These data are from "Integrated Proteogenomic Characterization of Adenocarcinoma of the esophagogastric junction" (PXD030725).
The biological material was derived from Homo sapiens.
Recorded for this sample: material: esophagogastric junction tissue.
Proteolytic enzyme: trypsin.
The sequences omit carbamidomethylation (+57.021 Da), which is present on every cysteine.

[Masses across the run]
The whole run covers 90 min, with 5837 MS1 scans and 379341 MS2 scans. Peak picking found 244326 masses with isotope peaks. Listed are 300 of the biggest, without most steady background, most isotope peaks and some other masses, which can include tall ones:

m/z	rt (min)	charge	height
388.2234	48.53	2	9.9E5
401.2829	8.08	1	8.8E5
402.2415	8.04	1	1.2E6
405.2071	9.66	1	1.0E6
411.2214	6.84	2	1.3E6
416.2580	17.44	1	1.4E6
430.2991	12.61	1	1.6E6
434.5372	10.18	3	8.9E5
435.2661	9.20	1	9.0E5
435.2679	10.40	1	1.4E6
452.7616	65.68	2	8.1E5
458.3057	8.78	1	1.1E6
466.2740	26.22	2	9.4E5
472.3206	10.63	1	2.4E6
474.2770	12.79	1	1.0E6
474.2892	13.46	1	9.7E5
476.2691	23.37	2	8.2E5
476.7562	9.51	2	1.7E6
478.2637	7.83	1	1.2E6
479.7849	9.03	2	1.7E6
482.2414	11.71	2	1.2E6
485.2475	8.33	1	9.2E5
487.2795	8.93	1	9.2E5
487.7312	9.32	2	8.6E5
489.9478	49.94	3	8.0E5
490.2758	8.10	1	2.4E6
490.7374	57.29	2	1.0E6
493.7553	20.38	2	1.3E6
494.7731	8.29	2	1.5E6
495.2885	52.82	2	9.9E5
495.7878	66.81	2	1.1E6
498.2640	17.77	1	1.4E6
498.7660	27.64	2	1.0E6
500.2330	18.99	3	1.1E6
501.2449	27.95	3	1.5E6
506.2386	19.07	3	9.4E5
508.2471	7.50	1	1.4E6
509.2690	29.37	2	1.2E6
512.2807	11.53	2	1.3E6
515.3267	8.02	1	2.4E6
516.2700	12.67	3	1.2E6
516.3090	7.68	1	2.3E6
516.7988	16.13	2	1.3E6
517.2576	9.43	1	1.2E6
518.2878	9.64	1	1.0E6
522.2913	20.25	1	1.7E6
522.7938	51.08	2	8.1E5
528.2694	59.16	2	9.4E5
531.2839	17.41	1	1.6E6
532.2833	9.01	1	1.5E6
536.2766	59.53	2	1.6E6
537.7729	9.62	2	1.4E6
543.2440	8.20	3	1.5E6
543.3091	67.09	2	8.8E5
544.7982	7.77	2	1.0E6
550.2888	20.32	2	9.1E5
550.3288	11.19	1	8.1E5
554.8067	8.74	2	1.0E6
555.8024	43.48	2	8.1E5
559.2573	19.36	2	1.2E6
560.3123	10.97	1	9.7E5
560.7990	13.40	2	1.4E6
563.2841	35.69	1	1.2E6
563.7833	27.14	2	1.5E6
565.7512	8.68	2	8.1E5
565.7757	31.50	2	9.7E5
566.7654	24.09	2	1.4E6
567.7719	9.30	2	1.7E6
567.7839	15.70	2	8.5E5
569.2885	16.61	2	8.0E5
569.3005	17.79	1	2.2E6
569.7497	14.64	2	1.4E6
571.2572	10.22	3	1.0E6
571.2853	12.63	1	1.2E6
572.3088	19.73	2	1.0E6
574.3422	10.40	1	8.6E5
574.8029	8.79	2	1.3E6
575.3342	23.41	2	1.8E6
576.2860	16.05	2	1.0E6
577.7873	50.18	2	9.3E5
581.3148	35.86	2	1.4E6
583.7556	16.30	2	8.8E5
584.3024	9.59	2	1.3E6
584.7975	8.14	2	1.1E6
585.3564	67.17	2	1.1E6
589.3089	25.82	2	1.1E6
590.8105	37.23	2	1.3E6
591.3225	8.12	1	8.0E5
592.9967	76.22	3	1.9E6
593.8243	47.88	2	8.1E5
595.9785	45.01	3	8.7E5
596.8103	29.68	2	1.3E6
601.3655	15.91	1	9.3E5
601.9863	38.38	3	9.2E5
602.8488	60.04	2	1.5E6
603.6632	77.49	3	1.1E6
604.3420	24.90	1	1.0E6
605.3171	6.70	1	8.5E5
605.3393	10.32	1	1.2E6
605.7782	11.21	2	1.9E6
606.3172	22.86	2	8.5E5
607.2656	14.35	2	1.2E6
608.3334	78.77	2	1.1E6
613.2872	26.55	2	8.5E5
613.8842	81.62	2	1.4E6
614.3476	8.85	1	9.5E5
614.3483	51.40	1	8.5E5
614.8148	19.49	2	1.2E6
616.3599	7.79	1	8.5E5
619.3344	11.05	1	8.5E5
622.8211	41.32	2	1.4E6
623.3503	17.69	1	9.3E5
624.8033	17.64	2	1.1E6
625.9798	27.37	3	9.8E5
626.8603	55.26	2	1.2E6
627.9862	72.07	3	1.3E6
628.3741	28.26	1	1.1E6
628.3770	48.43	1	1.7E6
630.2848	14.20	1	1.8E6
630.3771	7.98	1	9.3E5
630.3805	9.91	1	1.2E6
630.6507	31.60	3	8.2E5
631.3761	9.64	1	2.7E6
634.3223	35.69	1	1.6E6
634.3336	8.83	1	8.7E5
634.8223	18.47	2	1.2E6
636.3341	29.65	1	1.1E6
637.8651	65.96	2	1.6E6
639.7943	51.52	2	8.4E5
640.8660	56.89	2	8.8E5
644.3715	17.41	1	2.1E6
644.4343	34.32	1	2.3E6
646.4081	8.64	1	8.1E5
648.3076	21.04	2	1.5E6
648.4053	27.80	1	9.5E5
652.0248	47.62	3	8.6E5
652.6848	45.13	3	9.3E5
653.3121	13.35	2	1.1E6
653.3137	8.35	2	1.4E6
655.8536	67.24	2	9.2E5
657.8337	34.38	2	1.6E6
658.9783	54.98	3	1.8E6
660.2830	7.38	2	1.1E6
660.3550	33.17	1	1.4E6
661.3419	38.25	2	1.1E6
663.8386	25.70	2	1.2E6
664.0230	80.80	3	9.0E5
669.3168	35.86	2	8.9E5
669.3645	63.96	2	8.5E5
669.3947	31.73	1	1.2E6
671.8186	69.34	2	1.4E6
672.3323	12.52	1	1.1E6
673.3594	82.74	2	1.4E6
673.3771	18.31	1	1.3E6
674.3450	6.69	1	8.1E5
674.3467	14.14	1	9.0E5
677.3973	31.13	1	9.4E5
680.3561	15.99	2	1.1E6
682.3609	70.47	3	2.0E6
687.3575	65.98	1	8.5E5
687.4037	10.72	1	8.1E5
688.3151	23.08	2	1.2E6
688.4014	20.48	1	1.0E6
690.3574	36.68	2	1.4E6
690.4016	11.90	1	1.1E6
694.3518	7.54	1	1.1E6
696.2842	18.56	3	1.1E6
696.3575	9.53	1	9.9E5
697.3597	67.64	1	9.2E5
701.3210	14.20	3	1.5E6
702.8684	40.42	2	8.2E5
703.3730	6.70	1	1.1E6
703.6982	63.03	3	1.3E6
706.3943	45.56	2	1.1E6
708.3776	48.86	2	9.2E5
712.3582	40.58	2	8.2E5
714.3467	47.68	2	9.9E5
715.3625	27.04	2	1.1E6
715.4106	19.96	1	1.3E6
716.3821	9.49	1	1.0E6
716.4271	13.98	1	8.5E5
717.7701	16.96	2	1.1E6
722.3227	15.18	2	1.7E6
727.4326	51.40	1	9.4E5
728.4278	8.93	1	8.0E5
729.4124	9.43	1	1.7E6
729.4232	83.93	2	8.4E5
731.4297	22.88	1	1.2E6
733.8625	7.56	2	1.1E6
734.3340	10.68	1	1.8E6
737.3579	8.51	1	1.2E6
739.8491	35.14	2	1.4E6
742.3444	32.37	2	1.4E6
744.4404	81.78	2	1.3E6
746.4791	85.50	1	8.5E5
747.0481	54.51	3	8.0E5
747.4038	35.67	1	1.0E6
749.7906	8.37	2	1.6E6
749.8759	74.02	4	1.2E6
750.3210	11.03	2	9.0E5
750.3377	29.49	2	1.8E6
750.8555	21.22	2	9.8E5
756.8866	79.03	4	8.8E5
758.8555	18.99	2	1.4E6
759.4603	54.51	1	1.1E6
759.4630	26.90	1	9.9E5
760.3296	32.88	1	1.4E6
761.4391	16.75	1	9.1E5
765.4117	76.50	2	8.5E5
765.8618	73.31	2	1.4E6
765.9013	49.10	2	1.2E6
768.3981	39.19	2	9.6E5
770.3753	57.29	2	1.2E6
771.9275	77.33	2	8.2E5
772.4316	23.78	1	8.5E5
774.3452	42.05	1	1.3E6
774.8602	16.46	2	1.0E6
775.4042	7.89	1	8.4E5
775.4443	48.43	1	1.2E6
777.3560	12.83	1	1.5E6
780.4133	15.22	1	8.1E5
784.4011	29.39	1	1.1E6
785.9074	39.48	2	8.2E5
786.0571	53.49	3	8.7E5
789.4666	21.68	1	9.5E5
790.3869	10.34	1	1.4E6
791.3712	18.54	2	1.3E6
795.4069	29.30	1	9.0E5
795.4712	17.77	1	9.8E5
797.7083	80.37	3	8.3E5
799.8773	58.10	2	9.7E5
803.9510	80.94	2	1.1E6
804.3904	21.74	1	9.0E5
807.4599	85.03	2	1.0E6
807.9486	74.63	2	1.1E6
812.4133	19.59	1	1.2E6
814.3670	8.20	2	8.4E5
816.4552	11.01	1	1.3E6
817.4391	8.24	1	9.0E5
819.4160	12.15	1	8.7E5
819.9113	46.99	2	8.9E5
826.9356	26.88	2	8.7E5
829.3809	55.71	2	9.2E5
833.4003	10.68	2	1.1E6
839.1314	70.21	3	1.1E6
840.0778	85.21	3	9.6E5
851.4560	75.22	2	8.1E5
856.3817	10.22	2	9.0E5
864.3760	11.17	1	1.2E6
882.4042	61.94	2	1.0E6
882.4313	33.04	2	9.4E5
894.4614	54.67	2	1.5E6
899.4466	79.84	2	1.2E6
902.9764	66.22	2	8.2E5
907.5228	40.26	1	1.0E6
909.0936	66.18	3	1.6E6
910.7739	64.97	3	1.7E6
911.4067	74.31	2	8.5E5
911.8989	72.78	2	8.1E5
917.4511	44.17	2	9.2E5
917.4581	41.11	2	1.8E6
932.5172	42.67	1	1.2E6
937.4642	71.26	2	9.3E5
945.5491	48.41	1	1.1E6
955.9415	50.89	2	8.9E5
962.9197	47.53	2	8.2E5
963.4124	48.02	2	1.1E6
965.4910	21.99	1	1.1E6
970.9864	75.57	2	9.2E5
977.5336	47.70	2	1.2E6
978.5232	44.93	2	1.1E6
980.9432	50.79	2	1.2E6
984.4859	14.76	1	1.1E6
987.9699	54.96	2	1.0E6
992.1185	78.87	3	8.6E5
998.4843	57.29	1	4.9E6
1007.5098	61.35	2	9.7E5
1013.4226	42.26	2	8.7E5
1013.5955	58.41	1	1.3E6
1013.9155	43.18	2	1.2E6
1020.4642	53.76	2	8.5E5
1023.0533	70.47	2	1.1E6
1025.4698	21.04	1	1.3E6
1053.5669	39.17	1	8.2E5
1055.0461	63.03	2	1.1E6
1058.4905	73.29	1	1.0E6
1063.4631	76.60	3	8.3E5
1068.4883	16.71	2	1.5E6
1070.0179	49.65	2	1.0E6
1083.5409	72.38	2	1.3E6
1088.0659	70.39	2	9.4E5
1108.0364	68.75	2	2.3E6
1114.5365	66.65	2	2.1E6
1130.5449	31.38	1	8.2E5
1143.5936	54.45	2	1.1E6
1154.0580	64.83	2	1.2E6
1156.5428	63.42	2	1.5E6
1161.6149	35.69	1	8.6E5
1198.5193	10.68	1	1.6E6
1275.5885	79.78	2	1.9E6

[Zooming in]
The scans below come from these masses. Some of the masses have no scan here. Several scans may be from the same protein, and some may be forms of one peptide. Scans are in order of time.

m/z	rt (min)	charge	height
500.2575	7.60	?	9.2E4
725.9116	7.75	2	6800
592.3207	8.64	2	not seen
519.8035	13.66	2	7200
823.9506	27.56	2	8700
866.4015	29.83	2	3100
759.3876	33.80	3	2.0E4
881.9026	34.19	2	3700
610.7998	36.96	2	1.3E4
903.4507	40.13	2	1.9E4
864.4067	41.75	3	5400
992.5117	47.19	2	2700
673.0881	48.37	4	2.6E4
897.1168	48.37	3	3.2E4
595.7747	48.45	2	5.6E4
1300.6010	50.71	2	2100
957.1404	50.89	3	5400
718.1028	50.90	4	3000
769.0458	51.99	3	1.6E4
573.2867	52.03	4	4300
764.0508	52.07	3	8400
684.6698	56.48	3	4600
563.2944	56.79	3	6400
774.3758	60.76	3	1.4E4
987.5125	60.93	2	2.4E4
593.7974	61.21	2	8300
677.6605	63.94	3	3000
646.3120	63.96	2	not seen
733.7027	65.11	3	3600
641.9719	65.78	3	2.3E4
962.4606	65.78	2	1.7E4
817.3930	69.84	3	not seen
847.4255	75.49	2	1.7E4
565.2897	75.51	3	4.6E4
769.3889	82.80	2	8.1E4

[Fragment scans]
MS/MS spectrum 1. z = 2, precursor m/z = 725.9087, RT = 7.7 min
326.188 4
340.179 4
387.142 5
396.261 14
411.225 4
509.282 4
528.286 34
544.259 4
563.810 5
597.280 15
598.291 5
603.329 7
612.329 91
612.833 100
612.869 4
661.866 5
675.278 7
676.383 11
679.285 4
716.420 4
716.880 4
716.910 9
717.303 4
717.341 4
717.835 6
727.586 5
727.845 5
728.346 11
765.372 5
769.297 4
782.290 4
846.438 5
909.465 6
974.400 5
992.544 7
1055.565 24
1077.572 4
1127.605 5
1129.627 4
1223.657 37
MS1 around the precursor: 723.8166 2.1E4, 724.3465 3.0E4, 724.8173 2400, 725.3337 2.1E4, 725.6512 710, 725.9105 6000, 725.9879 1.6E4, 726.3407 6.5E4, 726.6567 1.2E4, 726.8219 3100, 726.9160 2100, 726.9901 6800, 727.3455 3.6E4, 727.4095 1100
Ranked matches:
- VKPAPIEQEPSKK (confidence 0.85)
Source protein: Serine--tRNA ligase, cytoplasmic (SARS1, P49591)
Peaks accounted for: 1055.565 is y9, 528.286 is y9²⁺, 563.810 is y10²⁺, 1223.657 is y11, 612.329 is y11²⁺, 676.383 is y12²⁺, 396.261 is b4, 992.544 is b9, 603.329 is y11-H2O²⁺, 716.910 is precursor-H2O²⁺, 411.225 is APIE internal, 612.833 is y11²⁺ 13C

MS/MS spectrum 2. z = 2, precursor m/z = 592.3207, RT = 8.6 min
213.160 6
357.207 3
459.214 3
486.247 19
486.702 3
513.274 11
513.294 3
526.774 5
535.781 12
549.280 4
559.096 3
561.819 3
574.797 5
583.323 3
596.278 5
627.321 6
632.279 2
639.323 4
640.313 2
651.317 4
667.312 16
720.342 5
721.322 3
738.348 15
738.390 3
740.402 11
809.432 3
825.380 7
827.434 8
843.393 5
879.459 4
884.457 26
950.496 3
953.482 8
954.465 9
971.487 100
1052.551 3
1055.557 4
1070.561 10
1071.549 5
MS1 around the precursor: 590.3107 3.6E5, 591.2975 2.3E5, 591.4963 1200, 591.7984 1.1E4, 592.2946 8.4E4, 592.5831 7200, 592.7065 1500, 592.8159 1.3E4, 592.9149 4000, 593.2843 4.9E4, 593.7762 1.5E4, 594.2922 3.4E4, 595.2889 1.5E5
Ranked matches:
- IVSGSLNHAASK (confidence 0.99)
Source protein: Serine--tRNA ligase, cytoplasmic (SARS1, P49591)
Peaks accounted for: 513.274 is y5, 627.321 is y6, 740.402 is y7, 827.434 is y8, 884.457 is y9, 971.487 is y10, 486.247 is y10²⁺, 1070.561 is y11, 535.781 is y11²⁺, 213.160 is b2, 357.207 is b4, 879.459 is b9, 950.496 is b10, 809.432 is y8-H2O, 953.482 is y10-H2O, 954.465 is y10-NH3, 1052.551 is y11-H2O, 526.774 is y11-H2O²⁺, 583.323 is precursor-H2O²⁺

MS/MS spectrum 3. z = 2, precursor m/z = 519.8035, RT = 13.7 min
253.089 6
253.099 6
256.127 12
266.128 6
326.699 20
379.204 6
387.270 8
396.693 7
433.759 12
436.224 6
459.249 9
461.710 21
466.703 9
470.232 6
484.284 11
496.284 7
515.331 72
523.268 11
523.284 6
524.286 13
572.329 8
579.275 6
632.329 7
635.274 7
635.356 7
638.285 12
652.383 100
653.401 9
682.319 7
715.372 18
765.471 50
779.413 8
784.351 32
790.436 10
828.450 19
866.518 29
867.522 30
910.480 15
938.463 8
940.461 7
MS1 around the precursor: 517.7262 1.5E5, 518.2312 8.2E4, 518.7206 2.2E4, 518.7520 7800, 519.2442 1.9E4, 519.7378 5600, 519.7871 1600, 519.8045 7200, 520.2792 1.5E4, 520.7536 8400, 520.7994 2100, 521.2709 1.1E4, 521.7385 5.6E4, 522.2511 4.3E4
Ranked matches:
- ATTIHQIVR (confidence 0.99)
Source protein: Multifunctional procollagen lysine hydroxylase and glycosyltransferase LH3 (PLOD3, O60568)
Peaks accounted for: 387.270 is y3, 515.331 is y4, 652.383 is y5, 326.699 is y5²⁺, 765.471 is y6, 866.518 is y7, 433.759 is y7²⁺, 484.284 is y8²⁺, 524.286 is b5, 635.356 is y5-NH3, 256.127 is b3-H2O, 496.284 is a5, 867.522 is y7 13C

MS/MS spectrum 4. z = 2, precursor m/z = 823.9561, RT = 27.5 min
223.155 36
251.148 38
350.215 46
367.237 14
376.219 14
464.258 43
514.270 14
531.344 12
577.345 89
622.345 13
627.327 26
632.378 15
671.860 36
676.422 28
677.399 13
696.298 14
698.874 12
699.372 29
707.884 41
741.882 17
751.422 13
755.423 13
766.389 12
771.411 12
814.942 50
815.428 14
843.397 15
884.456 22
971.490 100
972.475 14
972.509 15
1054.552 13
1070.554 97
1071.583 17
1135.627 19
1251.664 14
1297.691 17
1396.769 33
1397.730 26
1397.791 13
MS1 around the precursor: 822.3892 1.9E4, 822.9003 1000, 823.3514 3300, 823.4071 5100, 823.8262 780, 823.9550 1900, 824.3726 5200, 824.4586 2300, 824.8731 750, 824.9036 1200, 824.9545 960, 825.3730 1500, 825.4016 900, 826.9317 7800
Relative to scan 2, the neutral mass is about 463.27 Da heavier. The peaks in common include that scan's y6, y9, y10 and y11. Shifted by that mass: scan 2's b2 to 676.422 (b6 here).
Ranked matches:
- HIVNIVSGSLNHAASK (confidence 0.99)
Source protein: Serine--tRNA ligase, cytoplasmic (SARS1, P49591)
Peaks accounted for: 376.219 is y4, 627.327 is y6, 884.456 is y9, 971.490 is y10, 1070.554 is y11, 1297.691 is y13, 1396.769 is y14, 698.874 is y14²⁺, 755.423 is y15²⁺, 251.148 is b2, 350.215 is b3, 464.258 is b4, 577.345 is b5, 676.422 is b6, 671.860 is b13²⁺, 741.882 is b15-H2O²⁺, 223.155 is a2, 814.942 is precursor-H2O²⁺, 815.428 is precursor-NH3²⁺

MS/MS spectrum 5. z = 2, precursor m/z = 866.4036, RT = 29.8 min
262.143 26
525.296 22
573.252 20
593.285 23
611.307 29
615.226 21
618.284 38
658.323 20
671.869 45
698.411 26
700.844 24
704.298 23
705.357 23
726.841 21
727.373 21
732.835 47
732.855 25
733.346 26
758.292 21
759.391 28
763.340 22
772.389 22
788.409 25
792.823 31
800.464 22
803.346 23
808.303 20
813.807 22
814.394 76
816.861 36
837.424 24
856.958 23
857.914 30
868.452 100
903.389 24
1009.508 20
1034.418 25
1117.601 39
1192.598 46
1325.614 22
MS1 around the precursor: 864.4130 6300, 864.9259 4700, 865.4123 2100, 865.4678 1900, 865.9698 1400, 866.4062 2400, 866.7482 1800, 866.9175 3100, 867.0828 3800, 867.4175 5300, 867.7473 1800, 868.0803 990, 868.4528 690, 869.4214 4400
Ranked matches:
- KPSVSAQMQAYGQSSY (confidence 0.60)
Source protein: Tensin-3 (TNS3, Q68CZ2), if the peptide is right
Peaks accounted for: 704.298 is y6, 903.389 is y8, 1034.418 is y9, 758.292 is y7-NH3

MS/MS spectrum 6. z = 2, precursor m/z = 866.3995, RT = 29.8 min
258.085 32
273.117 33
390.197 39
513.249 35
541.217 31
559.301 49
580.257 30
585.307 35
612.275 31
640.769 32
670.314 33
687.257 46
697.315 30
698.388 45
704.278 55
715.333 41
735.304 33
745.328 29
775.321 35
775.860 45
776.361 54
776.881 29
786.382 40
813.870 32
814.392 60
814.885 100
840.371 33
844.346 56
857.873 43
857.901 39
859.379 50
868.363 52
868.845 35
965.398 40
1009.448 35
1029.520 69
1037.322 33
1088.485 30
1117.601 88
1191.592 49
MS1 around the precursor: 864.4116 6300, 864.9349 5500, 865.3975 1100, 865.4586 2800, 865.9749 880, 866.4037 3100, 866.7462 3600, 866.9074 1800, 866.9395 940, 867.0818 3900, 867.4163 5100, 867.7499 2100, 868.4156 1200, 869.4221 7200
Ranked matches:
- KPSVSAQMQAYGQSSY (confidence 0.75)
Source protein: Tensin-3 (TNS3, Q68CZ2), if the peptide is right
Peaks accounted for: 541.217 is y5, 704.278 is y6, 775.321 is y7, 698.388 is b7, 1191.592 is b11, 775.860 is b15²⁺, 687.257 is y6-NH3, 857.901 is precursor-NH3²⁺, 273.117 is GQS internal, 776.361 is b15²⁺ 13C

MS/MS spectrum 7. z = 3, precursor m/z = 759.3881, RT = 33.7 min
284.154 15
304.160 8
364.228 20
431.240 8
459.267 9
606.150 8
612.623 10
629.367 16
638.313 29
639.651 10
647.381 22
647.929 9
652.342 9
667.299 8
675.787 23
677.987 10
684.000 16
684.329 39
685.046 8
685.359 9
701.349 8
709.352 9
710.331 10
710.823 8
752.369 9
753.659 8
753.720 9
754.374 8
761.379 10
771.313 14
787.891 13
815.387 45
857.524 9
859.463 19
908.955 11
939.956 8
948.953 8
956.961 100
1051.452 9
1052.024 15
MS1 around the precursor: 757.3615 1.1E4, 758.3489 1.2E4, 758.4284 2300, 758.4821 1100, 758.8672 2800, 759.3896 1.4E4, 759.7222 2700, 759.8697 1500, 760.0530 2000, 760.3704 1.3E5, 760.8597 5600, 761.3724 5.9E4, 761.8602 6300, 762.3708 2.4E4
Ranked matches:
- LLHPSVPISNDEDVDNKVER (confidence 0.85)
Source protein: Serine--tRNA ligase, cytoplasmic (SARS1, P49591)
Peaks accounted for: 304.160 is y2, 859.463 is y7, 710.331 is y12²⁺, 815.387 is y14²⁺, 956.961 is y17²⁺, 638.313 is y17³⁺, 684.000 is y18³⁺, 364.228 is b3, 647.381 is b6, 857.524 is b8, 709.352 is b13²⁺, 629.367 is b6-H2O, 753.720 is precursor-NH3³⁺, 684.329 is y18³⁺ 13C

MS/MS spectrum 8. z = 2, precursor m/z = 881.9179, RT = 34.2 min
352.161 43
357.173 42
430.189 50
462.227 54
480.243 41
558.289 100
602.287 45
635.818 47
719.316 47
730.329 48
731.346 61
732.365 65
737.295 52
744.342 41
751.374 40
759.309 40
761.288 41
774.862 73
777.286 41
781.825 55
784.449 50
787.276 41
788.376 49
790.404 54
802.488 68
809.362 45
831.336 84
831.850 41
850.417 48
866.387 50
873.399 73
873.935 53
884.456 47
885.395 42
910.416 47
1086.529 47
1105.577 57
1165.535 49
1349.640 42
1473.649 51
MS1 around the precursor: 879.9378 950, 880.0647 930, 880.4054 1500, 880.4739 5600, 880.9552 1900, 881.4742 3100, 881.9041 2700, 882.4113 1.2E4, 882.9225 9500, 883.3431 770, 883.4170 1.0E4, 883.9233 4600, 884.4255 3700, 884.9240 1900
Ranked matches:
- MHFTNVSASADQALDR (confidence 0.50)
- QEMIRRENLSDEDK (confidence 0.15)
Source protein: Tensin-3 (TNS3, Q68CZ2), if the peptide is right
Fragments explained for the first candidate: 788.376 is y7, 730.329 is b6, 873.399 is precursor-NH3²⁺

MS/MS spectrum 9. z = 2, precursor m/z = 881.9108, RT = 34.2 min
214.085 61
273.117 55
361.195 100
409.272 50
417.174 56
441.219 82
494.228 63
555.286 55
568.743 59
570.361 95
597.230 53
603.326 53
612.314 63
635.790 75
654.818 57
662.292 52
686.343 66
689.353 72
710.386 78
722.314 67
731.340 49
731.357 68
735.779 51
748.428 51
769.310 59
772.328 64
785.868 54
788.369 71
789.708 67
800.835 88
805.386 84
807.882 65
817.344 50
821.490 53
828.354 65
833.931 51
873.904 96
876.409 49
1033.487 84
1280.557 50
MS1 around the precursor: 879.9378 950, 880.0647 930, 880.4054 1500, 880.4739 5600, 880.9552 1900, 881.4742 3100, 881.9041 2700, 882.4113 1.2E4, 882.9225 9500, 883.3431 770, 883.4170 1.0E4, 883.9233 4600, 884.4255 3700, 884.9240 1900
Ranked matches:
- MHFTNVSASADQALDR (confidence 0.60)
Source protein: Tensin-3 (TNS3, Q68CZ2), if the peptide is right
Peaks accounted for: 1033.487 is y10, 273.117 is y2-NH3, 807.882 is y15-NH3²⁺

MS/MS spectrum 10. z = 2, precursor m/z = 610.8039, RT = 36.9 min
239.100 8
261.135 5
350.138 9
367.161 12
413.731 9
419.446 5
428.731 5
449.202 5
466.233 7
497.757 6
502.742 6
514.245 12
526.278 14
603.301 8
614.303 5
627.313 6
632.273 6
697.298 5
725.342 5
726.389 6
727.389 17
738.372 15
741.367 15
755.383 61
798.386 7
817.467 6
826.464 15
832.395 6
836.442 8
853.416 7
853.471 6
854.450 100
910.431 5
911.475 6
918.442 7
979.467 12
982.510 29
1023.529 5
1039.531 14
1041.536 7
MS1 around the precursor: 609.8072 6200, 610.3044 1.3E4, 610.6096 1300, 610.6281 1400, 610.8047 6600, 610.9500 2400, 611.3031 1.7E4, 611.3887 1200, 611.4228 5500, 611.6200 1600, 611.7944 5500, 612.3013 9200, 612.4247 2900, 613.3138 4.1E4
Ranked matches:
- LQFHTGAVQGY (confidence 0.99)
Source protein: Tensin-3 (TNS3, Q68CZ2)
Peaks accounted for: 239.100 is y2, 367.161 is y3, 466.233 is y4, 832.395 is y8, 979.467 is y9, 526.278 is b4, 755.383 is b7, 854.450 is b8, 982.510 is b9, 1039.531 is b10, 350.138 is y3-NH3, 449.202 is y4-NH3, 836.442 is b8-H2O, 727.389 is a7

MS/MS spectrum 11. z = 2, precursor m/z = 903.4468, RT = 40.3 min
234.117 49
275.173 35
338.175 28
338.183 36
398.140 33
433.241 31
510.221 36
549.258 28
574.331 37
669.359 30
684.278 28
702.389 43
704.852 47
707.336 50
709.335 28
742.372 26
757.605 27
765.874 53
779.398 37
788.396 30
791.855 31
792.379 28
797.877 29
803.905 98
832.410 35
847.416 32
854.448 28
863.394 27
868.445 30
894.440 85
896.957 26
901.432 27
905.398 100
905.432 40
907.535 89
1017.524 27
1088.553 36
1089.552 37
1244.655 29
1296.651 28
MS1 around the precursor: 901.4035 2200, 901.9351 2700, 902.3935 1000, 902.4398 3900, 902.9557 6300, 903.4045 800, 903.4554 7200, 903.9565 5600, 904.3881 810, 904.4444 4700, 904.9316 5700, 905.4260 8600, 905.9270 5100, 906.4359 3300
Ranked matches: unassigned

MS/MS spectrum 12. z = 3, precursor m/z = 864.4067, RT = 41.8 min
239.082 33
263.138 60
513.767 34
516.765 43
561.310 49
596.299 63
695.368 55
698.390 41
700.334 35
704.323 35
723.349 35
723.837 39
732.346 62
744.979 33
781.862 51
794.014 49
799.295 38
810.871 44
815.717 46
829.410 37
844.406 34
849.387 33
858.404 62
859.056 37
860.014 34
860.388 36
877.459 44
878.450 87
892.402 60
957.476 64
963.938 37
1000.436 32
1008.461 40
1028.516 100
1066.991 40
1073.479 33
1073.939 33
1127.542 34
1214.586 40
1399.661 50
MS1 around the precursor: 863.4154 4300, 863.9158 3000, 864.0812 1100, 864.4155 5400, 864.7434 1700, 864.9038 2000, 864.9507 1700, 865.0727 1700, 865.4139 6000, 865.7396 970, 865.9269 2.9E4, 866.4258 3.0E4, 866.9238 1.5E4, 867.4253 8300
Ranked matches:
- KPSVSAQMQAYGQSSYSTQTWVR selected as M+1 (confidence 0.90)
Source protein: Tensin-3 (TNS3, Q68CZ2)
Peaks accounted for: 561.310 is y4, 877.459 is y7, 1127.542 is y9, 1214.586 is y10, 1399.661 is y12, 700.334 is y12²⁺, 781.862 is y13²⁺, 698.390 is b7, 829.410 is b8, 957.476 is b9, 1028.516 is b10, 596.299 is b11²⁺, 732.346 is b14²⁺, 723.349 is b14-H2O²⁺, 723.837 is b14-NH3²⁺, 892.402 is b17-NH3²⁺, 858.404 is precursor-NH3³⁺

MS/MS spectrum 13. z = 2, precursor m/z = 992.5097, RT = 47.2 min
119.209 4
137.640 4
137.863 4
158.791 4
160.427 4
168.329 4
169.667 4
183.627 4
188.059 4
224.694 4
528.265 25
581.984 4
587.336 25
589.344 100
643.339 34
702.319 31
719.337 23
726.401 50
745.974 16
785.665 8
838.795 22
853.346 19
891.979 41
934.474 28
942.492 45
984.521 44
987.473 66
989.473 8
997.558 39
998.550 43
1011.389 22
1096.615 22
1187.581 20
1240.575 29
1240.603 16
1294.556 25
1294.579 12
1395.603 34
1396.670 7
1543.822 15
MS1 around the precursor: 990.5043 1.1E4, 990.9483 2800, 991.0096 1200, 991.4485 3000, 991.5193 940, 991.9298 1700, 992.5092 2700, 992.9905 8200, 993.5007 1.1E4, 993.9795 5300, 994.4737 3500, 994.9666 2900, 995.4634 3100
Ranked matches:
- TTQLEEGEVGTLHPVFAR (confidence 0.90)
Source protein: KICSTOR complex protein SZT2 (SZT2, Q5T011)
Peaks accounted for: 589.344 is y5, 726.401 is y6, 997.558 is y9, 1096.615 is y10, 702.319 is b6, 987.473 is b9, 1240.603 is b12-H2O

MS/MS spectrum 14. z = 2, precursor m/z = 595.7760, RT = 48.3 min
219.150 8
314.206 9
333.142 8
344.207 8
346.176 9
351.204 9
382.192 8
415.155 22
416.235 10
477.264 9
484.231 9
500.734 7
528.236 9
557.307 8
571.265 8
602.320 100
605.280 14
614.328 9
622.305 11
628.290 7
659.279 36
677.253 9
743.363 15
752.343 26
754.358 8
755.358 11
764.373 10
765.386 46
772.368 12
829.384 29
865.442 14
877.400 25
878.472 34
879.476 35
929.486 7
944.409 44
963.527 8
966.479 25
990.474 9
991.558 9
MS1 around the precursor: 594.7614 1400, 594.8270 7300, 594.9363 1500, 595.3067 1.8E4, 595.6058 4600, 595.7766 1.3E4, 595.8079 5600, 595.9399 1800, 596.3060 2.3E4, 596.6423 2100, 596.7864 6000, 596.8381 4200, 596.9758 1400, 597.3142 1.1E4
Ranked matches:
- FVDGLMIHSGD (confidence 0.99)
Source protein: Small ribosomal subunit protein uS3 (RPS3, P23396)
Peaks accounted for: 415.155 is y4, 528.236 is y5, 659.279 is y6, 772.368 is y7, 829.384 is y8, 944.409 is y9, 754.358 is y7-H2O, 219.150 is a2, 382.192 is MIH internal

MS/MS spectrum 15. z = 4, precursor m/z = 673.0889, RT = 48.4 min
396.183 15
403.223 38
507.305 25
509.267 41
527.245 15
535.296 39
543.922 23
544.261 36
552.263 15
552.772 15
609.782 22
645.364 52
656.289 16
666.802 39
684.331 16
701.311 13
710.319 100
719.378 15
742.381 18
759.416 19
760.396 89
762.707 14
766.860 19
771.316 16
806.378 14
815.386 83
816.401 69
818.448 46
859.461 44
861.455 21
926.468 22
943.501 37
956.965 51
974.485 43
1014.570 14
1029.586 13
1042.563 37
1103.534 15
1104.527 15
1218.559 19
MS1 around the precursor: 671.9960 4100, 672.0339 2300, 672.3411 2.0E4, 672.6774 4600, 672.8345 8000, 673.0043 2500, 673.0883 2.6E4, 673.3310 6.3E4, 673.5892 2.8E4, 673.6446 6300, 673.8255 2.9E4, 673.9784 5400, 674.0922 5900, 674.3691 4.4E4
Relative to scan 7, this peptide measures about 413.18 Da heavier. Recurring here: that scan's y7, y12²⁺, y14²⁺ and y17²⁺.
Ranked matches:
- EIGNLLHPSVPISNDEDVDNKVER (confidence 0.99)
Source protein: Serine--tRNA ligase, cytoplasmic (SARS1, P49591)
Peaks accounted for: 403.223 is y3, 645.364 is y5, 760.396 is y6, 859.461 is y7, 974.485 is y8, 1103.534 is y9, 552.263 is y9²⁺, 1218.559 is y10, 609.782 is y10²⁺, 666.802 is y11²⁺, 710.319 is y12²⁺, 766.860 is y13²⁺, 815.386 is y14²⁺, 543.922 is y14³⁺, 956.965 is y17²⁺, 816.401 is y22³⁺, 742.381 is y6-H2O, 701.311 is y12-H2O²⁺, 806.378 is y14-H2O²⁺, 396.183 is b4-H2O, 509.267 is b5-H2O, 759.416 is b7-H2O, 943.501 is b9-H2O, 1042.563 is b10-H2O, 527.245 is PISND internal, 656.289 is PISNDE internal, 544.261 is y14³⁺ 13C

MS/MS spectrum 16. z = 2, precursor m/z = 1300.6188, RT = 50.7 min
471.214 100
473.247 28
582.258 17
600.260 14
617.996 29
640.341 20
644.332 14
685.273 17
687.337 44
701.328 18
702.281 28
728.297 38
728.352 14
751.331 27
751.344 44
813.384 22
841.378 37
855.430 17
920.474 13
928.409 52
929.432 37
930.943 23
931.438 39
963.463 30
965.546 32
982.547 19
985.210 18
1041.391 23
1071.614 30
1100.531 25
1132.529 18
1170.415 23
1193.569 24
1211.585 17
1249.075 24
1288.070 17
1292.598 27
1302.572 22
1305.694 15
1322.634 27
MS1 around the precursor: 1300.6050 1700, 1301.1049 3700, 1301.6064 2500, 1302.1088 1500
Ranked matches:
- LYQAM[Oxidation]QPVYTSGIYNVGPENPSR (confidence 0.60)
Source protein: Tensin-3 (TNS3, Q68CZ2), if the peptide is right
Peaks accounted for: 473.247 is y4, 855.430 is y8, 1132.529 is y10, 751.344 is b6, 1211.585 is b10, 1193.569 is b10-H2O

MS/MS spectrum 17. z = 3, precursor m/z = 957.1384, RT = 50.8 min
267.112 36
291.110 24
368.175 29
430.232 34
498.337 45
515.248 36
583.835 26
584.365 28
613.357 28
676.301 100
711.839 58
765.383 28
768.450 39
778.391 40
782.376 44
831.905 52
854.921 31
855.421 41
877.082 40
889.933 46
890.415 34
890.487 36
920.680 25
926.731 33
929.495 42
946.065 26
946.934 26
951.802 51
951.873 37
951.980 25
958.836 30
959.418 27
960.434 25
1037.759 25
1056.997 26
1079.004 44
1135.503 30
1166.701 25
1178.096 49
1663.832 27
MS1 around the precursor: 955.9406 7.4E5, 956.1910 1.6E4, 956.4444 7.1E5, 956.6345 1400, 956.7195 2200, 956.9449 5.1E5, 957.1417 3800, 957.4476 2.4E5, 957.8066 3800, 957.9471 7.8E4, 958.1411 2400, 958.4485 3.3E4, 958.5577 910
Ranked matches:
- IQGSEHLYNDHGVIVDYNTTDPLIR (confidence 0.90)
Source protein: Tensin-3 (TNS3, Q68CZ2)
Peaks accounted for: 498.337 is y4, 613.357 is y5, 929.495 is y8, 1178.096 is y20²⁺, 515.248 is b5, 765.383 is b7, 676.301 is b12²⁺, 782.376 is b14²⁺, 831.905 is b15²⁺

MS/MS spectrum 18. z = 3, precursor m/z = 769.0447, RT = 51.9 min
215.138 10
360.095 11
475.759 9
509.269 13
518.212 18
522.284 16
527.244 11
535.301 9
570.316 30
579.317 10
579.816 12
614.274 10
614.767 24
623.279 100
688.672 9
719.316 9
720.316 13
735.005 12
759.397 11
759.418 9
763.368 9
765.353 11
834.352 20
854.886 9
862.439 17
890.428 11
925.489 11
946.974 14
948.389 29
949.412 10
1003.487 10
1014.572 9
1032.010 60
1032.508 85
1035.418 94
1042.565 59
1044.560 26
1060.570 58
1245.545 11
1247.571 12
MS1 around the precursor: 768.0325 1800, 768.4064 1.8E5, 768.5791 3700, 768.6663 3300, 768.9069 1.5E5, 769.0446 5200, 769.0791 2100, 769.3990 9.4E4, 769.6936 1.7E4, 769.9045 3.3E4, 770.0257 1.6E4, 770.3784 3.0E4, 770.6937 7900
Against scan 15, the neutral mass is about 384.21 Da lighter. Moved by the same mass, divided by the ion's charge: scan 15's y9 to 719.316 (y6 here), y10 to 834.352 (y7 here), y12²⁺ to 518.212 (y9²⁺ here), y14²⁺ to 623.279 (y11²⁺ here).
Ranked matches:
- EIGNLLHPSVPISNDEDVDNK (confidence 0.90)
Source protein: Serine--tRNA ligase, cytoplasmic (SARS1, P49591)
Peaks accounted for: 719.316 is y6, 834.352 is y7, 948.389 is y8, 1035.418 is y9, 518.212 is y9²⁺, 1245.545 is y11, 623.279 is y11²⁺, 1003.487 is y18²⁺, 1032.010 is y19²⁺, 1060.570 is b10, 579.317 is b11²⁺, 614.274 is y11-H2O²⁺, 614.767 is y11-NH3²⁺, 509.269 is b5-H2O, 759.418 is b7-H2O, 1042.565 is b10-H2O, 522.284 is b10-NH3²⁺, 570.316 is b11-H2O²⁺, 215.138 is a2, 763.368 is precursor-NH3³⁺, 527.244 is PISND internal, 579.816 is b11²⁺ 13C, 1032.508 is y19²⁺ 13C

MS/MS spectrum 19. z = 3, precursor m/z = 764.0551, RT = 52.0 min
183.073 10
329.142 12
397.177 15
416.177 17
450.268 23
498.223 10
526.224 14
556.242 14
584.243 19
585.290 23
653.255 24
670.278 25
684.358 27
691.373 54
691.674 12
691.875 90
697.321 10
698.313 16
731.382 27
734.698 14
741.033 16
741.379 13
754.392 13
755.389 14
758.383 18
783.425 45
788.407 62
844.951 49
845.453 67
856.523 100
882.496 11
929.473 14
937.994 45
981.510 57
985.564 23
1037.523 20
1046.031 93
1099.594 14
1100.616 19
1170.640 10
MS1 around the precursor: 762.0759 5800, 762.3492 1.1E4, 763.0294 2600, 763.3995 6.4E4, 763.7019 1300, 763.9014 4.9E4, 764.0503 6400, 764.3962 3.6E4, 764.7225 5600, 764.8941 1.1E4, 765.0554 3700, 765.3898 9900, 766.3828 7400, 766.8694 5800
Ranked matches:
- AQESWLNSNLQHVVVIHCR (confidence 0.99)
Source protein: Tensin-3 (TNS3, Q68CZ2)
Peaks accounted for: 585.290 is y4, 684.358 is y5, 783.425 is y6, 882.496 is y7, 731.382 is y12²⁺, 788.407 is y13²⁺, 844.951 is y14²⁺, 937.994 is y15²⁺, 981.510 is y16²⁺, 1046.031 is y17²⁺, 329.142 is b3, 416.177 is b4, 929.473 is y15-NH3²⁺, 1037.523 is y17-NH3²⁺, 183.073 is b2-NH3, 584.243 is b5-H2O, 697.321 is b6-H2O, 698.313 is b6-NH3, 758.383 is precursor-NH3³⁺, 845.453 is y14²⁺ 13C

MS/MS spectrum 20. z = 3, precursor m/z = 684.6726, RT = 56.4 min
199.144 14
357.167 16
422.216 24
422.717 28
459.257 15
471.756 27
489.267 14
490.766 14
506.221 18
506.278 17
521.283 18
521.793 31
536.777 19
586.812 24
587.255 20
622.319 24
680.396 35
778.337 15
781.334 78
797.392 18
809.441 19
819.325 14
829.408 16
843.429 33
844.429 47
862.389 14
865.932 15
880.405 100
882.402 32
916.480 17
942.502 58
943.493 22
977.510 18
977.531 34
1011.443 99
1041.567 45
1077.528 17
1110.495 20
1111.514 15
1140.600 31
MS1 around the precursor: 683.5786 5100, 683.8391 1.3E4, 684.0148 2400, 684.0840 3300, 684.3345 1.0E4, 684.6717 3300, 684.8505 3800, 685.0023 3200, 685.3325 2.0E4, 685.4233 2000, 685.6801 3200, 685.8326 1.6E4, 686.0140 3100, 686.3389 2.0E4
Ranked matches:
- KYSHVDLVVMVDGFEGEK (confidence 0.90)
Source protein: Serine--tRNA ligase, cytoplasmic (SARS1, P49591)
Peaks accounted for: 781.334 is y7, 880.405 is y8, 1011.443 is y9, 506.221 is y9²⁺, 1110.495 is y10, 843.429 is b7, 422.216 is b7²⁺, 942.502 is b8, 471.756 is b8²⁺, 1041.567 is b9, 521.283 is b9²⁺, 586.812 is b10²⁺, 862.389 is y8-H2O, 357.167 is b6-NH3²⁺, 199.144 is VV internal
Looks chimeric with: LKDPANFQYPAESVLAYK/3 at m/z 685.36, with 680.396 is y6, 809.441 is y7, 977.531 is y9, 1077.528 is b9

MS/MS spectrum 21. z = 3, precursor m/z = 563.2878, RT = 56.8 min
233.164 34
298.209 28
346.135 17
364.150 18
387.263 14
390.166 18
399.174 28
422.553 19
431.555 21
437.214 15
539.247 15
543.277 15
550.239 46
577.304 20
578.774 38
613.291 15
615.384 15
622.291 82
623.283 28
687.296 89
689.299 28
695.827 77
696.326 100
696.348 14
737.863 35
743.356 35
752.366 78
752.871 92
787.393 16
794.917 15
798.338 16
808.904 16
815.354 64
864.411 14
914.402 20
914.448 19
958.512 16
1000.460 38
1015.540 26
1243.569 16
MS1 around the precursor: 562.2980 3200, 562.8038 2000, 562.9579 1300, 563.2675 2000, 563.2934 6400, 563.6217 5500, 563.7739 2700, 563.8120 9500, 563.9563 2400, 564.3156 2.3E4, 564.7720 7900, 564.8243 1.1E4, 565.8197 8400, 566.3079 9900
Ranked matches:
- ALLFSELVQHCQSR (confidence 0.99)
Source protein: Trafficking protein particle complex subunit 5 (TRAPPC5, Q8IUR0)
Peaks accounted for: 550.239 is y4, 687.296 is y5, 815.354 is y6, 914.402 is y7, 578.774 is y9²⁺, 1243.569 is y10, 622.291 is y10²⁺, 695.827 is y11²⁺, 752.366 is y12²⁺, 808.904 is y13²⁺, 298.209 is b3, 798.338 is y6-NH3, 399.174 is y6-H2O²⁺, 613.291 is y10-H2O²⁺, 743.356 is y12-H2O²⁺, 346.135 is FSE-H2O internal, 364.150 is FSE internal, 696.326 is y11²⁺ 13C, 752.871 is y12²⁺ 13C

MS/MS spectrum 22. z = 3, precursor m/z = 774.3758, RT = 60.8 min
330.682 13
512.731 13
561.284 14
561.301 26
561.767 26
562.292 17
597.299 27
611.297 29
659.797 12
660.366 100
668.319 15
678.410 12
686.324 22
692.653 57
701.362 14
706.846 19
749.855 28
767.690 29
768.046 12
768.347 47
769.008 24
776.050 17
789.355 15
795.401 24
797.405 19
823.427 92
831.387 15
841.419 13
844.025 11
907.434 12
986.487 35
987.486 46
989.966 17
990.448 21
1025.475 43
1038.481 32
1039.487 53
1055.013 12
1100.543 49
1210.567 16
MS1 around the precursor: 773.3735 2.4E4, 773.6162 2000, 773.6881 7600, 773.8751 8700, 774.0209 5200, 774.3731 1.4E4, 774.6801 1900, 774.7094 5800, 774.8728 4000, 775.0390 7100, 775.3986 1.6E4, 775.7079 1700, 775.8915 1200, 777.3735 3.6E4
Ranked matches:
- VDGLMIHSGDPVNYYVDTAVR (confidence 0.90)
Source protein: Small ribosomal subunit protein uS3 (RPS3, P23396)
Peaks accounted for: 561.301 is y5, 660.366 is y6, 330.682 is y6²⁺, 823.427 is y7, 986.487 is y8, 1100.543 is y9, 1025.475 is b10, 561.767 is b11²⁺, 611.297 is b12²⁺, 668.319 is b13²⁺, 749.855 is b14²⁺, 831.387 is b15²⁺, 659.797 is b13-NH3²⁺

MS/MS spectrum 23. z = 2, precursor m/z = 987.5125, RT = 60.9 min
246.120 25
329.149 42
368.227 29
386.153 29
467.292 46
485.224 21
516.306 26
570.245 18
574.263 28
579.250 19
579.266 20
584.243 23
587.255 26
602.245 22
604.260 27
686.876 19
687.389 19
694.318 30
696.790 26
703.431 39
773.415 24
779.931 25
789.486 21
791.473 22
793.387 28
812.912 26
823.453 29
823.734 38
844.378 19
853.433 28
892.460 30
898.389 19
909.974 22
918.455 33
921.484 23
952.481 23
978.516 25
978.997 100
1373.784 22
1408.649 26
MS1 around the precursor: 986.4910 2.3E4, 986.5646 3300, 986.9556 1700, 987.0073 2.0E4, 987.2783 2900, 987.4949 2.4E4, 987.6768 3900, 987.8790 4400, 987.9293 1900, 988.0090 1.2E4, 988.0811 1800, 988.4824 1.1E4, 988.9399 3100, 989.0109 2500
Compared with scan 19, this peptide measures about 316.13 Da lighter. Recurring here: scan 19's b3. Moved by the same mass, divided by the ion's charge: that scan's y5 to 368.227 (y3 here), y6 to 467.292 (y4 here), y14²⁺ to 686.876 (y12²⁺ here), y15²⁺ to 779.931 (y13²⁺ here), y16²⁺ to 823.453 (y14²⁺ here).
Ranked matches:
- AQESWLNSNLQHVVVIH (confidence 0.99)
Source protein: Tensin-3 (TNS3, Q68CZ2)
Peaks accounted for: 368.227 is y3, 467.292 is y4, 703.431 is y6, 686.876 is y12²⁺, 779.931 is y13²⁺, 823.453 is y14²⁺, 329.149 is b3, 602.245 is b5, 1408.649 is b12, 853.433 is b15²⁺, 909.974 is b16²⁺, 584.243 is b5-H2O, 898.389 is b8-H2O, 574.263 is a5, 978.516 is precursor-H2O²⁺, 978.997 is precursor-NH3²⁺

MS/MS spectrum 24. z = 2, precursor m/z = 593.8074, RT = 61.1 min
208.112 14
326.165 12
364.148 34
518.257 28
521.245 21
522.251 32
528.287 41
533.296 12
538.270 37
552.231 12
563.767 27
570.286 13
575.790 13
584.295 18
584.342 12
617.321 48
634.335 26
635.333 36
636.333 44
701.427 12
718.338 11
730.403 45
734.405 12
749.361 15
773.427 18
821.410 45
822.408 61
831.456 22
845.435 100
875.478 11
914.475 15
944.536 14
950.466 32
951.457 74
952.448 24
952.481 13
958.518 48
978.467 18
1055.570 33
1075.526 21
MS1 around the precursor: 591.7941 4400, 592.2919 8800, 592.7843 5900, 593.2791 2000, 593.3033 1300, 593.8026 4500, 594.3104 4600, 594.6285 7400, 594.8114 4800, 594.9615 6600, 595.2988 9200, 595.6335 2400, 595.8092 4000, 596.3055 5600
Ranked matches:
- MPIDLVIDDR (confidence 0.99)
Source protein: Homeobox protein Meis1 (MEIS1, O00470)
Peaks accounted for: 518.257 is y4, 617.321 is y5, 730.403 is y6, 845.435 is y7, 958.518 is y8, 1055.570 is y9, 528.287 is y9²⁺, 570.286 is b5

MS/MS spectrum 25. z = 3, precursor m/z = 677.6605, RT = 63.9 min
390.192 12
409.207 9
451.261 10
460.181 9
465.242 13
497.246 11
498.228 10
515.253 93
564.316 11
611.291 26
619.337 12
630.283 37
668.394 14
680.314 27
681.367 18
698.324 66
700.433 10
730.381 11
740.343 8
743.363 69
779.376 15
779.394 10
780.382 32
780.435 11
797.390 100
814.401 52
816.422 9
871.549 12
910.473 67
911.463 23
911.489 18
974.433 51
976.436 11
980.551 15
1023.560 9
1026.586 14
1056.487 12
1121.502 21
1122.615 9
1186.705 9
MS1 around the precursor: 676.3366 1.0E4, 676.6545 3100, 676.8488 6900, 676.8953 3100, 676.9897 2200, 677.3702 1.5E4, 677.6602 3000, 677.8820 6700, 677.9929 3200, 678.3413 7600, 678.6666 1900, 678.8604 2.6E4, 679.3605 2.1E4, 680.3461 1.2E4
Ranked matches:
- HYPVNSVIFCALDPQDR (confidence 0.99)
Source protein: Tensin-3 (TNS3, Q68CZ2)
Peaks accounted for: 515.253 is y4, 630.283 is y5, 743.363 is y6, 814.401 is y7, 974.433 is y8, 1121.502 is y9, 497.246 is b4, 611.291 is b5, 698.324 is b6, 797.390 is b7, 910.473 is b8, 498.228 is y4-NH3, 680.314 is b6-H2O, 779.376 is b7-H2O, 390.192 is b7-H2O²⁺, 460.181 is CALD internal

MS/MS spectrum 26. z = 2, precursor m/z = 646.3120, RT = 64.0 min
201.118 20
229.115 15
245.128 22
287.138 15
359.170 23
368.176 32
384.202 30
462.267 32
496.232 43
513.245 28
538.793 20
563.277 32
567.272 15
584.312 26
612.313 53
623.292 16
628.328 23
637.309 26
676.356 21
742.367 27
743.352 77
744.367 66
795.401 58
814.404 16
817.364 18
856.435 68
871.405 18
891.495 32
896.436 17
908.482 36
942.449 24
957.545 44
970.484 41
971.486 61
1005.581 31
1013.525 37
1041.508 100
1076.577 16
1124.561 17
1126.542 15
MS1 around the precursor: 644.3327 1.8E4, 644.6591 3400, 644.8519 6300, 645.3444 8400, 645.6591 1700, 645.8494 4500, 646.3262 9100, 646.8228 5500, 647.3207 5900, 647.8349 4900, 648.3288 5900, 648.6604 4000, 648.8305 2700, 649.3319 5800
Ranked matches:
- VEFVHMLNATM (confidence 0.99)
Source protein: Serine--tRNA ligase, cytoplasmic (SARS1, P49591)
Peaks accounted for: 817.364 is y7, 229.115 is b2, 612.313 is b5, 743.352 is b6, 856.435 is b7, 970.484 is b8, 1041.508 is b9, 1124.561 is b10-H2O, 563.277 is b10-NH3²⁺, 1013.525 is a9, 637.309 is precursor-H2O²⁺, 368.176 is VHM internal, 384.202 is FVH internal, 496.232 is HMLN internal, 513.245 is EFVH internal

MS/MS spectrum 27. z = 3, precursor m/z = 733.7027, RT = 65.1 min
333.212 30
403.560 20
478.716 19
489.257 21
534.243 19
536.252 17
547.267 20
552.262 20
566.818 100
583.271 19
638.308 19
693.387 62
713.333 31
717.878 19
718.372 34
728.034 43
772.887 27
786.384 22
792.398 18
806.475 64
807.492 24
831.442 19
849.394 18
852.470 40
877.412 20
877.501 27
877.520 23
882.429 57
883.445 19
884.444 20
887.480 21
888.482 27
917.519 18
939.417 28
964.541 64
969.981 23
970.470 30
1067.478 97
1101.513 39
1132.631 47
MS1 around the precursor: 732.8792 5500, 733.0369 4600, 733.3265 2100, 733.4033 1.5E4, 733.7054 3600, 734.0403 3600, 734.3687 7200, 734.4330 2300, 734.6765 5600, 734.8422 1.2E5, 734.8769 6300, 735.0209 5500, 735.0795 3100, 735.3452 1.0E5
Ranked matches:
- LFAEHDPEQPASAIVNFVSK (confidence 0.90)
Source protein: Tensin-3 (TNS3, Q68CZ2)
Peaks accounted for: 333.212 is y3, 693.387 is y6, 806.475 is y7, 877.520 is y8, 964.541 is y9, 1132.631 is y11, 566.818 is y11²⁺, 969.981 is y18²⁺, 713.333 is b6, 939.417 is b8, 1067.478 is b9, 534.243 is b9²⁺, 792.398 is y15-H2O²⁺, 728.034 is precursor-NH3³⁺

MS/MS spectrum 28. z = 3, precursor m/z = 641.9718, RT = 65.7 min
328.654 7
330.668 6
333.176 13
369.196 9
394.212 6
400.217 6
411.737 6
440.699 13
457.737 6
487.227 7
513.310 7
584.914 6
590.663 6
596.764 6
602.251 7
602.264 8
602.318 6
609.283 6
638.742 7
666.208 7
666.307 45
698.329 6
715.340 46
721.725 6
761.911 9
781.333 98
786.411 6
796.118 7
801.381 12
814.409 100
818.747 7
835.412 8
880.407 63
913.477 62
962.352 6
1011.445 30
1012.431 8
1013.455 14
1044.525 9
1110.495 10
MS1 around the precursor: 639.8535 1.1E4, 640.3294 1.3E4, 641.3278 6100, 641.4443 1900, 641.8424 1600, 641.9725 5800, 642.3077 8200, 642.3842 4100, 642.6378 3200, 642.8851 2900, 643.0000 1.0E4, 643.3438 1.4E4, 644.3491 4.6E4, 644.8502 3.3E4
Relative to scan 20, the neutral mass is about 128.10 Da lighter. The peaks in common include that scan's y7, y8, y9 and y10. Shifted by that mass: scan 20's b7 to 715.340 (b6 here), b8 to 814.409 (b7 here), b9 to 913.477 (b8 here).
Ranked matches:
- YSHVDLVVMVDGFEGEK (confidence 0.99)
Source protein: Serine--tRNA ligase, cytoplasmic (SARS1, P49591)
Peaks accounted for: 333.176 is y3, 609.283 is y5, 666.307 is y6, 781.333 is y7, 880.407 is y8, 440.699 is y8²⁺, 1011.445 is y9, 1110.495 is y10, 487.227 is b4, 602.251 is b5, 715.340 is b6, 814.409 is b7, 913.477 is b8, 1044.525 is b9, 786.411 is a7

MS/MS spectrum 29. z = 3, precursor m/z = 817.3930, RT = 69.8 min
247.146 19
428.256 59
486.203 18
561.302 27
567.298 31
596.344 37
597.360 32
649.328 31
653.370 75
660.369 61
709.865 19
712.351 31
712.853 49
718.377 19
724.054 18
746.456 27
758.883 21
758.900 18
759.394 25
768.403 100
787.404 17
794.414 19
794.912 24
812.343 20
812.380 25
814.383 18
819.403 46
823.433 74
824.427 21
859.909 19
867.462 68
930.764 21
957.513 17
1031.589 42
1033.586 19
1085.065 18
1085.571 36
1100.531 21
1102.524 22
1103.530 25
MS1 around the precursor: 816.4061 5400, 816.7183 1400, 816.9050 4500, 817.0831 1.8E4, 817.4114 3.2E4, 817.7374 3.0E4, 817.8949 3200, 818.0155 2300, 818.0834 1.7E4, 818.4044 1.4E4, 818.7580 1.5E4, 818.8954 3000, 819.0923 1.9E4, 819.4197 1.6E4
Ranked matches:
- FVD[Dehydrated]GLMIHSGDPVNYYVDTAVR (confidence 0.15)
- FVDGLMIHSGD[Dehydrated]PVNYYVDTAVR (confidence 0.15)
- FVDGLMIHS[Dehydrated]GDPVNYYVDTAVR (confidence 0.10)
Source protein: Small ribosomal subunit protein uS3 (RPS3, P23396), if the peptide is right
Fragments explained for the first candidate: 561.302 is y5, 660.369 is y6, 823.433 is y7, 1100.531 is y9, 1102.524 is y20²⁺, 247.146 is b2, 814.383 is b15²⁺, 428.256 is y4-H2O

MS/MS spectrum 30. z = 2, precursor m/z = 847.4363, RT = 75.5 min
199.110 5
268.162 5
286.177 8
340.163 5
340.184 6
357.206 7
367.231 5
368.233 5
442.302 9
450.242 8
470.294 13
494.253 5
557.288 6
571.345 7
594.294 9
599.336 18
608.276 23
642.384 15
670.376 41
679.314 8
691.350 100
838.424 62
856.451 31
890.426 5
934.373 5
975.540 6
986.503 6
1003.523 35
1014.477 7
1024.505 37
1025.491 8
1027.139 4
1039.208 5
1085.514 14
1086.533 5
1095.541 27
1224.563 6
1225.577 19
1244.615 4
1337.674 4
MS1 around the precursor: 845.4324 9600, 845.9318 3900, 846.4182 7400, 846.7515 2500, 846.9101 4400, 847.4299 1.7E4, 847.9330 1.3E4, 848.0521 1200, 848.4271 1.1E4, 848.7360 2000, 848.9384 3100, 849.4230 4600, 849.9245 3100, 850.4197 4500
Ranked matches:
- KLDLEAWFPGSGAFR (confidence 0.99)
Source protein: Serine--tRNA ligase, cytoplasmic (SARS1, P49591)
Peaks accounted for: 450.242 is y4, 594.294 is y6, 691.350 is y7, 838.424 is y8, 1024.505 is y9, 1095.541 is y10, 1224.563 is y11, 1337.674 is y12, 470.294 is b4, 599.336 is b5, 670.376 is b6, 856.451 is b7, 1003.523 is b8, 1244.615 is b11, 340.184 is b3-NH3, 986.503 is b8-NH3, 442.302 is a4, 571.345 is a5, 642.384 is a6

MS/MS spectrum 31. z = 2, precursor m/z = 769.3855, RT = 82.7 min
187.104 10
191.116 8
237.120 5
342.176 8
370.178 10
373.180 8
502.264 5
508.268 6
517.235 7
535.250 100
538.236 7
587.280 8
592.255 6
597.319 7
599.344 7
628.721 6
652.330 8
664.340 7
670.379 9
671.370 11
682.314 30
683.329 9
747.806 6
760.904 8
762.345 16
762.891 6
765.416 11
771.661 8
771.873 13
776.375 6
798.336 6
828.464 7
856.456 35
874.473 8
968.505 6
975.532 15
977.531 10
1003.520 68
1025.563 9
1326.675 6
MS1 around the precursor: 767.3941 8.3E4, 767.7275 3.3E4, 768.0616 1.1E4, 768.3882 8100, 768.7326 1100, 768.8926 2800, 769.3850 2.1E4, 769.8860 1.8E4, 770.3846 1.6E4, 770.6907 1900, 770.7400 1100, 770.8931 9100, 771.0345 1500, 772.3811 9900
Relative to scan 30, this peptide measures about 156.10 Da lighter. Recurring here: scan 30's b5, b6, b7 and b8. Moved by the same mass: that scan's y7 to 535.250 (y6 here), y8 to 682.314 (y7 here).
Ranked matches:
- KLDLEAWFPGSGAF (confidence 0.90)
Source protein: Serine--tRNA ligase, cytoplasmic (SARS1, P49591)
Peaks accounted for: 237.120 is y2, 535.250 is y6, 682.314 is y7, 599.344 is b5, 670.379 is b6, 856.456 is b7, 1003.520 is b8, 502.264 is b8²⁺, 517.235 is y6-H2O, 828.464 is a7, 975.532 is a8

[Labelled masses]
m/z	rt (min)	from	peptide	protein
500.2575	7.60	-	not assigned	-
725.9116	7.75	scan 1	VKPAPIEQEPSKK	SARS1
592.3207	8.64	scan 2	IVSGSLNHAASK	SARS1
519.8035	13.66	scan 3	ATTIHQIVR	PLOD3
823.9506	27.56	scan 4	HIVNIVSGSLNHAASK	SARS1
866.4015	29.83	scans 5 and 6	KPSVSAQMQAYGQSSY (uncertain)	TNS3, if the peptide is right
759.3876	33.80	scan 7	LLHPSVPISNDEDVDNKVER	SARS1
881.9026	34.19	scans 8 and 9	MHFTNVSASADQALDR (uncertain)	TNS3, if the peptide is right
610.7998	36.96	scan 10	LQFHTGAVQGY	TNS3
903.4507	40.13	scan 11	not assigned	-
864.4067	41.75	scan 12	KPSVSAQMQAYGQSSYSTQTWVR selected as M+1	TNS3
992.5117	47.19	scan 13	TTQLEEGEVGTLHPVFAR	SZT2
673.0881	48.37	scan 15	EIGNLLHPSVPISNDEDVDNKVER	SARS1
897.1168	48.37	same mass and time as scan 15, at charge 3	EIGNLLHPSVPISNDEDVDNKVER	SARS1
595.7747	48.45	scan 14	FVDGLMIHSGD	RPS3
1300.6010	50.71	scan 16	LYQAM[Oxidation]QPVYTSGIYNVGPENPSR (uncertain)	TNS3, if the peptide is right
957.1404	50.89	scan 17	IQGSEHLYNDHGVIVDYNTTDPLIR	TNS3
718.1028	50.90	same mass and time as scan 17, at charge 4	IQGSEHLYNDHGVIVDYNTTDPLIR	TNS3
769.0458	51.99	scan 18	EIGNLLHPSVPISNDEDVDNK	SARS1
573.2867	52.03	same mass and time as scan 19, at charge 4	AQESWLNSNLQHVVVIHCR	TNS3
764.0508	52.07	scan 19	AQESWLNSNLQHVVVIHCR	TNS3
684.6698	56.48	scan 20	KYSHVDLVVMVDGFEGEK	SARS1
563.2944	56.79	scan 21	ALLFSELVQHCQSR	TRAPPC5
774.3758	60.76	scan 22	VDGLMIHSGDPVNYYVDTAVR	RPS3
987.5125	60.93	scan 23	AQESWLNSNLQHVVVIH	TNS3
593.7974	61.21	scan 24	MPIDLVIDDR	MEIS1
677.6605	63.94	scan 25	HYPVNSVIFCALDPQDR	TNS3
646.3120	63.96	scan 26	VEFVHMLNATM	SARS1
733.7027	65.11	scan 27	LFAEHDPEQPASAIVNFVSK	TNS3
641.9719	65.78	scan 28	YSHVDLVVMVDGFEGEK	SARS1
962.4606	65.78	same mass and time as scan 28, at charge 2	YSHVDLVVMVDGFEGEK	SARS1
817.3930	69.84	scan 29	FVD[Dehydrated]GLMIHSGDPVNYYVDTAVR (only a guess)	RPS3, if the peptide is right
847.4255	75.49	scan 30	KLDLEAWFPGSGAFR	SARS1
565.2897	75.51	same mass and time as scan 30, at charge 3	KLDLEAWFPGSGAFR	SARS1
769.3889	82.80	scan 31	KLDLEAWFPGSGAF	SARS1

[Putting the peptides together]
- Scans 1, 2, 4, 7, 15, 18, 20, 26, 28, 30 and 31: 11 peptides of Serine--tRNA ligase, cytoplasmic (SARS1, P49591). These scans cover residues 134-157, 167-184, 360-390, 420-430 and 471-483 of its 514 residues.
- Scans 10, 12, 17, 19, 23, 25 and 27: 7 peptides of Tensin-3 (TNS3, Q68CZ2). These scans cover residues 90-108, 260-270, 305-329, 569-591, 1372-1388 and 1417-1436 of its 1445 residues. Scans 5, 6, 8, 9 and 16 may belong here too.
- Scans 14 and 22: 2 peptides of Small ribosomal subunit protein uS3 (RPS3, P23396). These scans cover residues 152-173 of its 243 residues. Scan 29 may belong here too.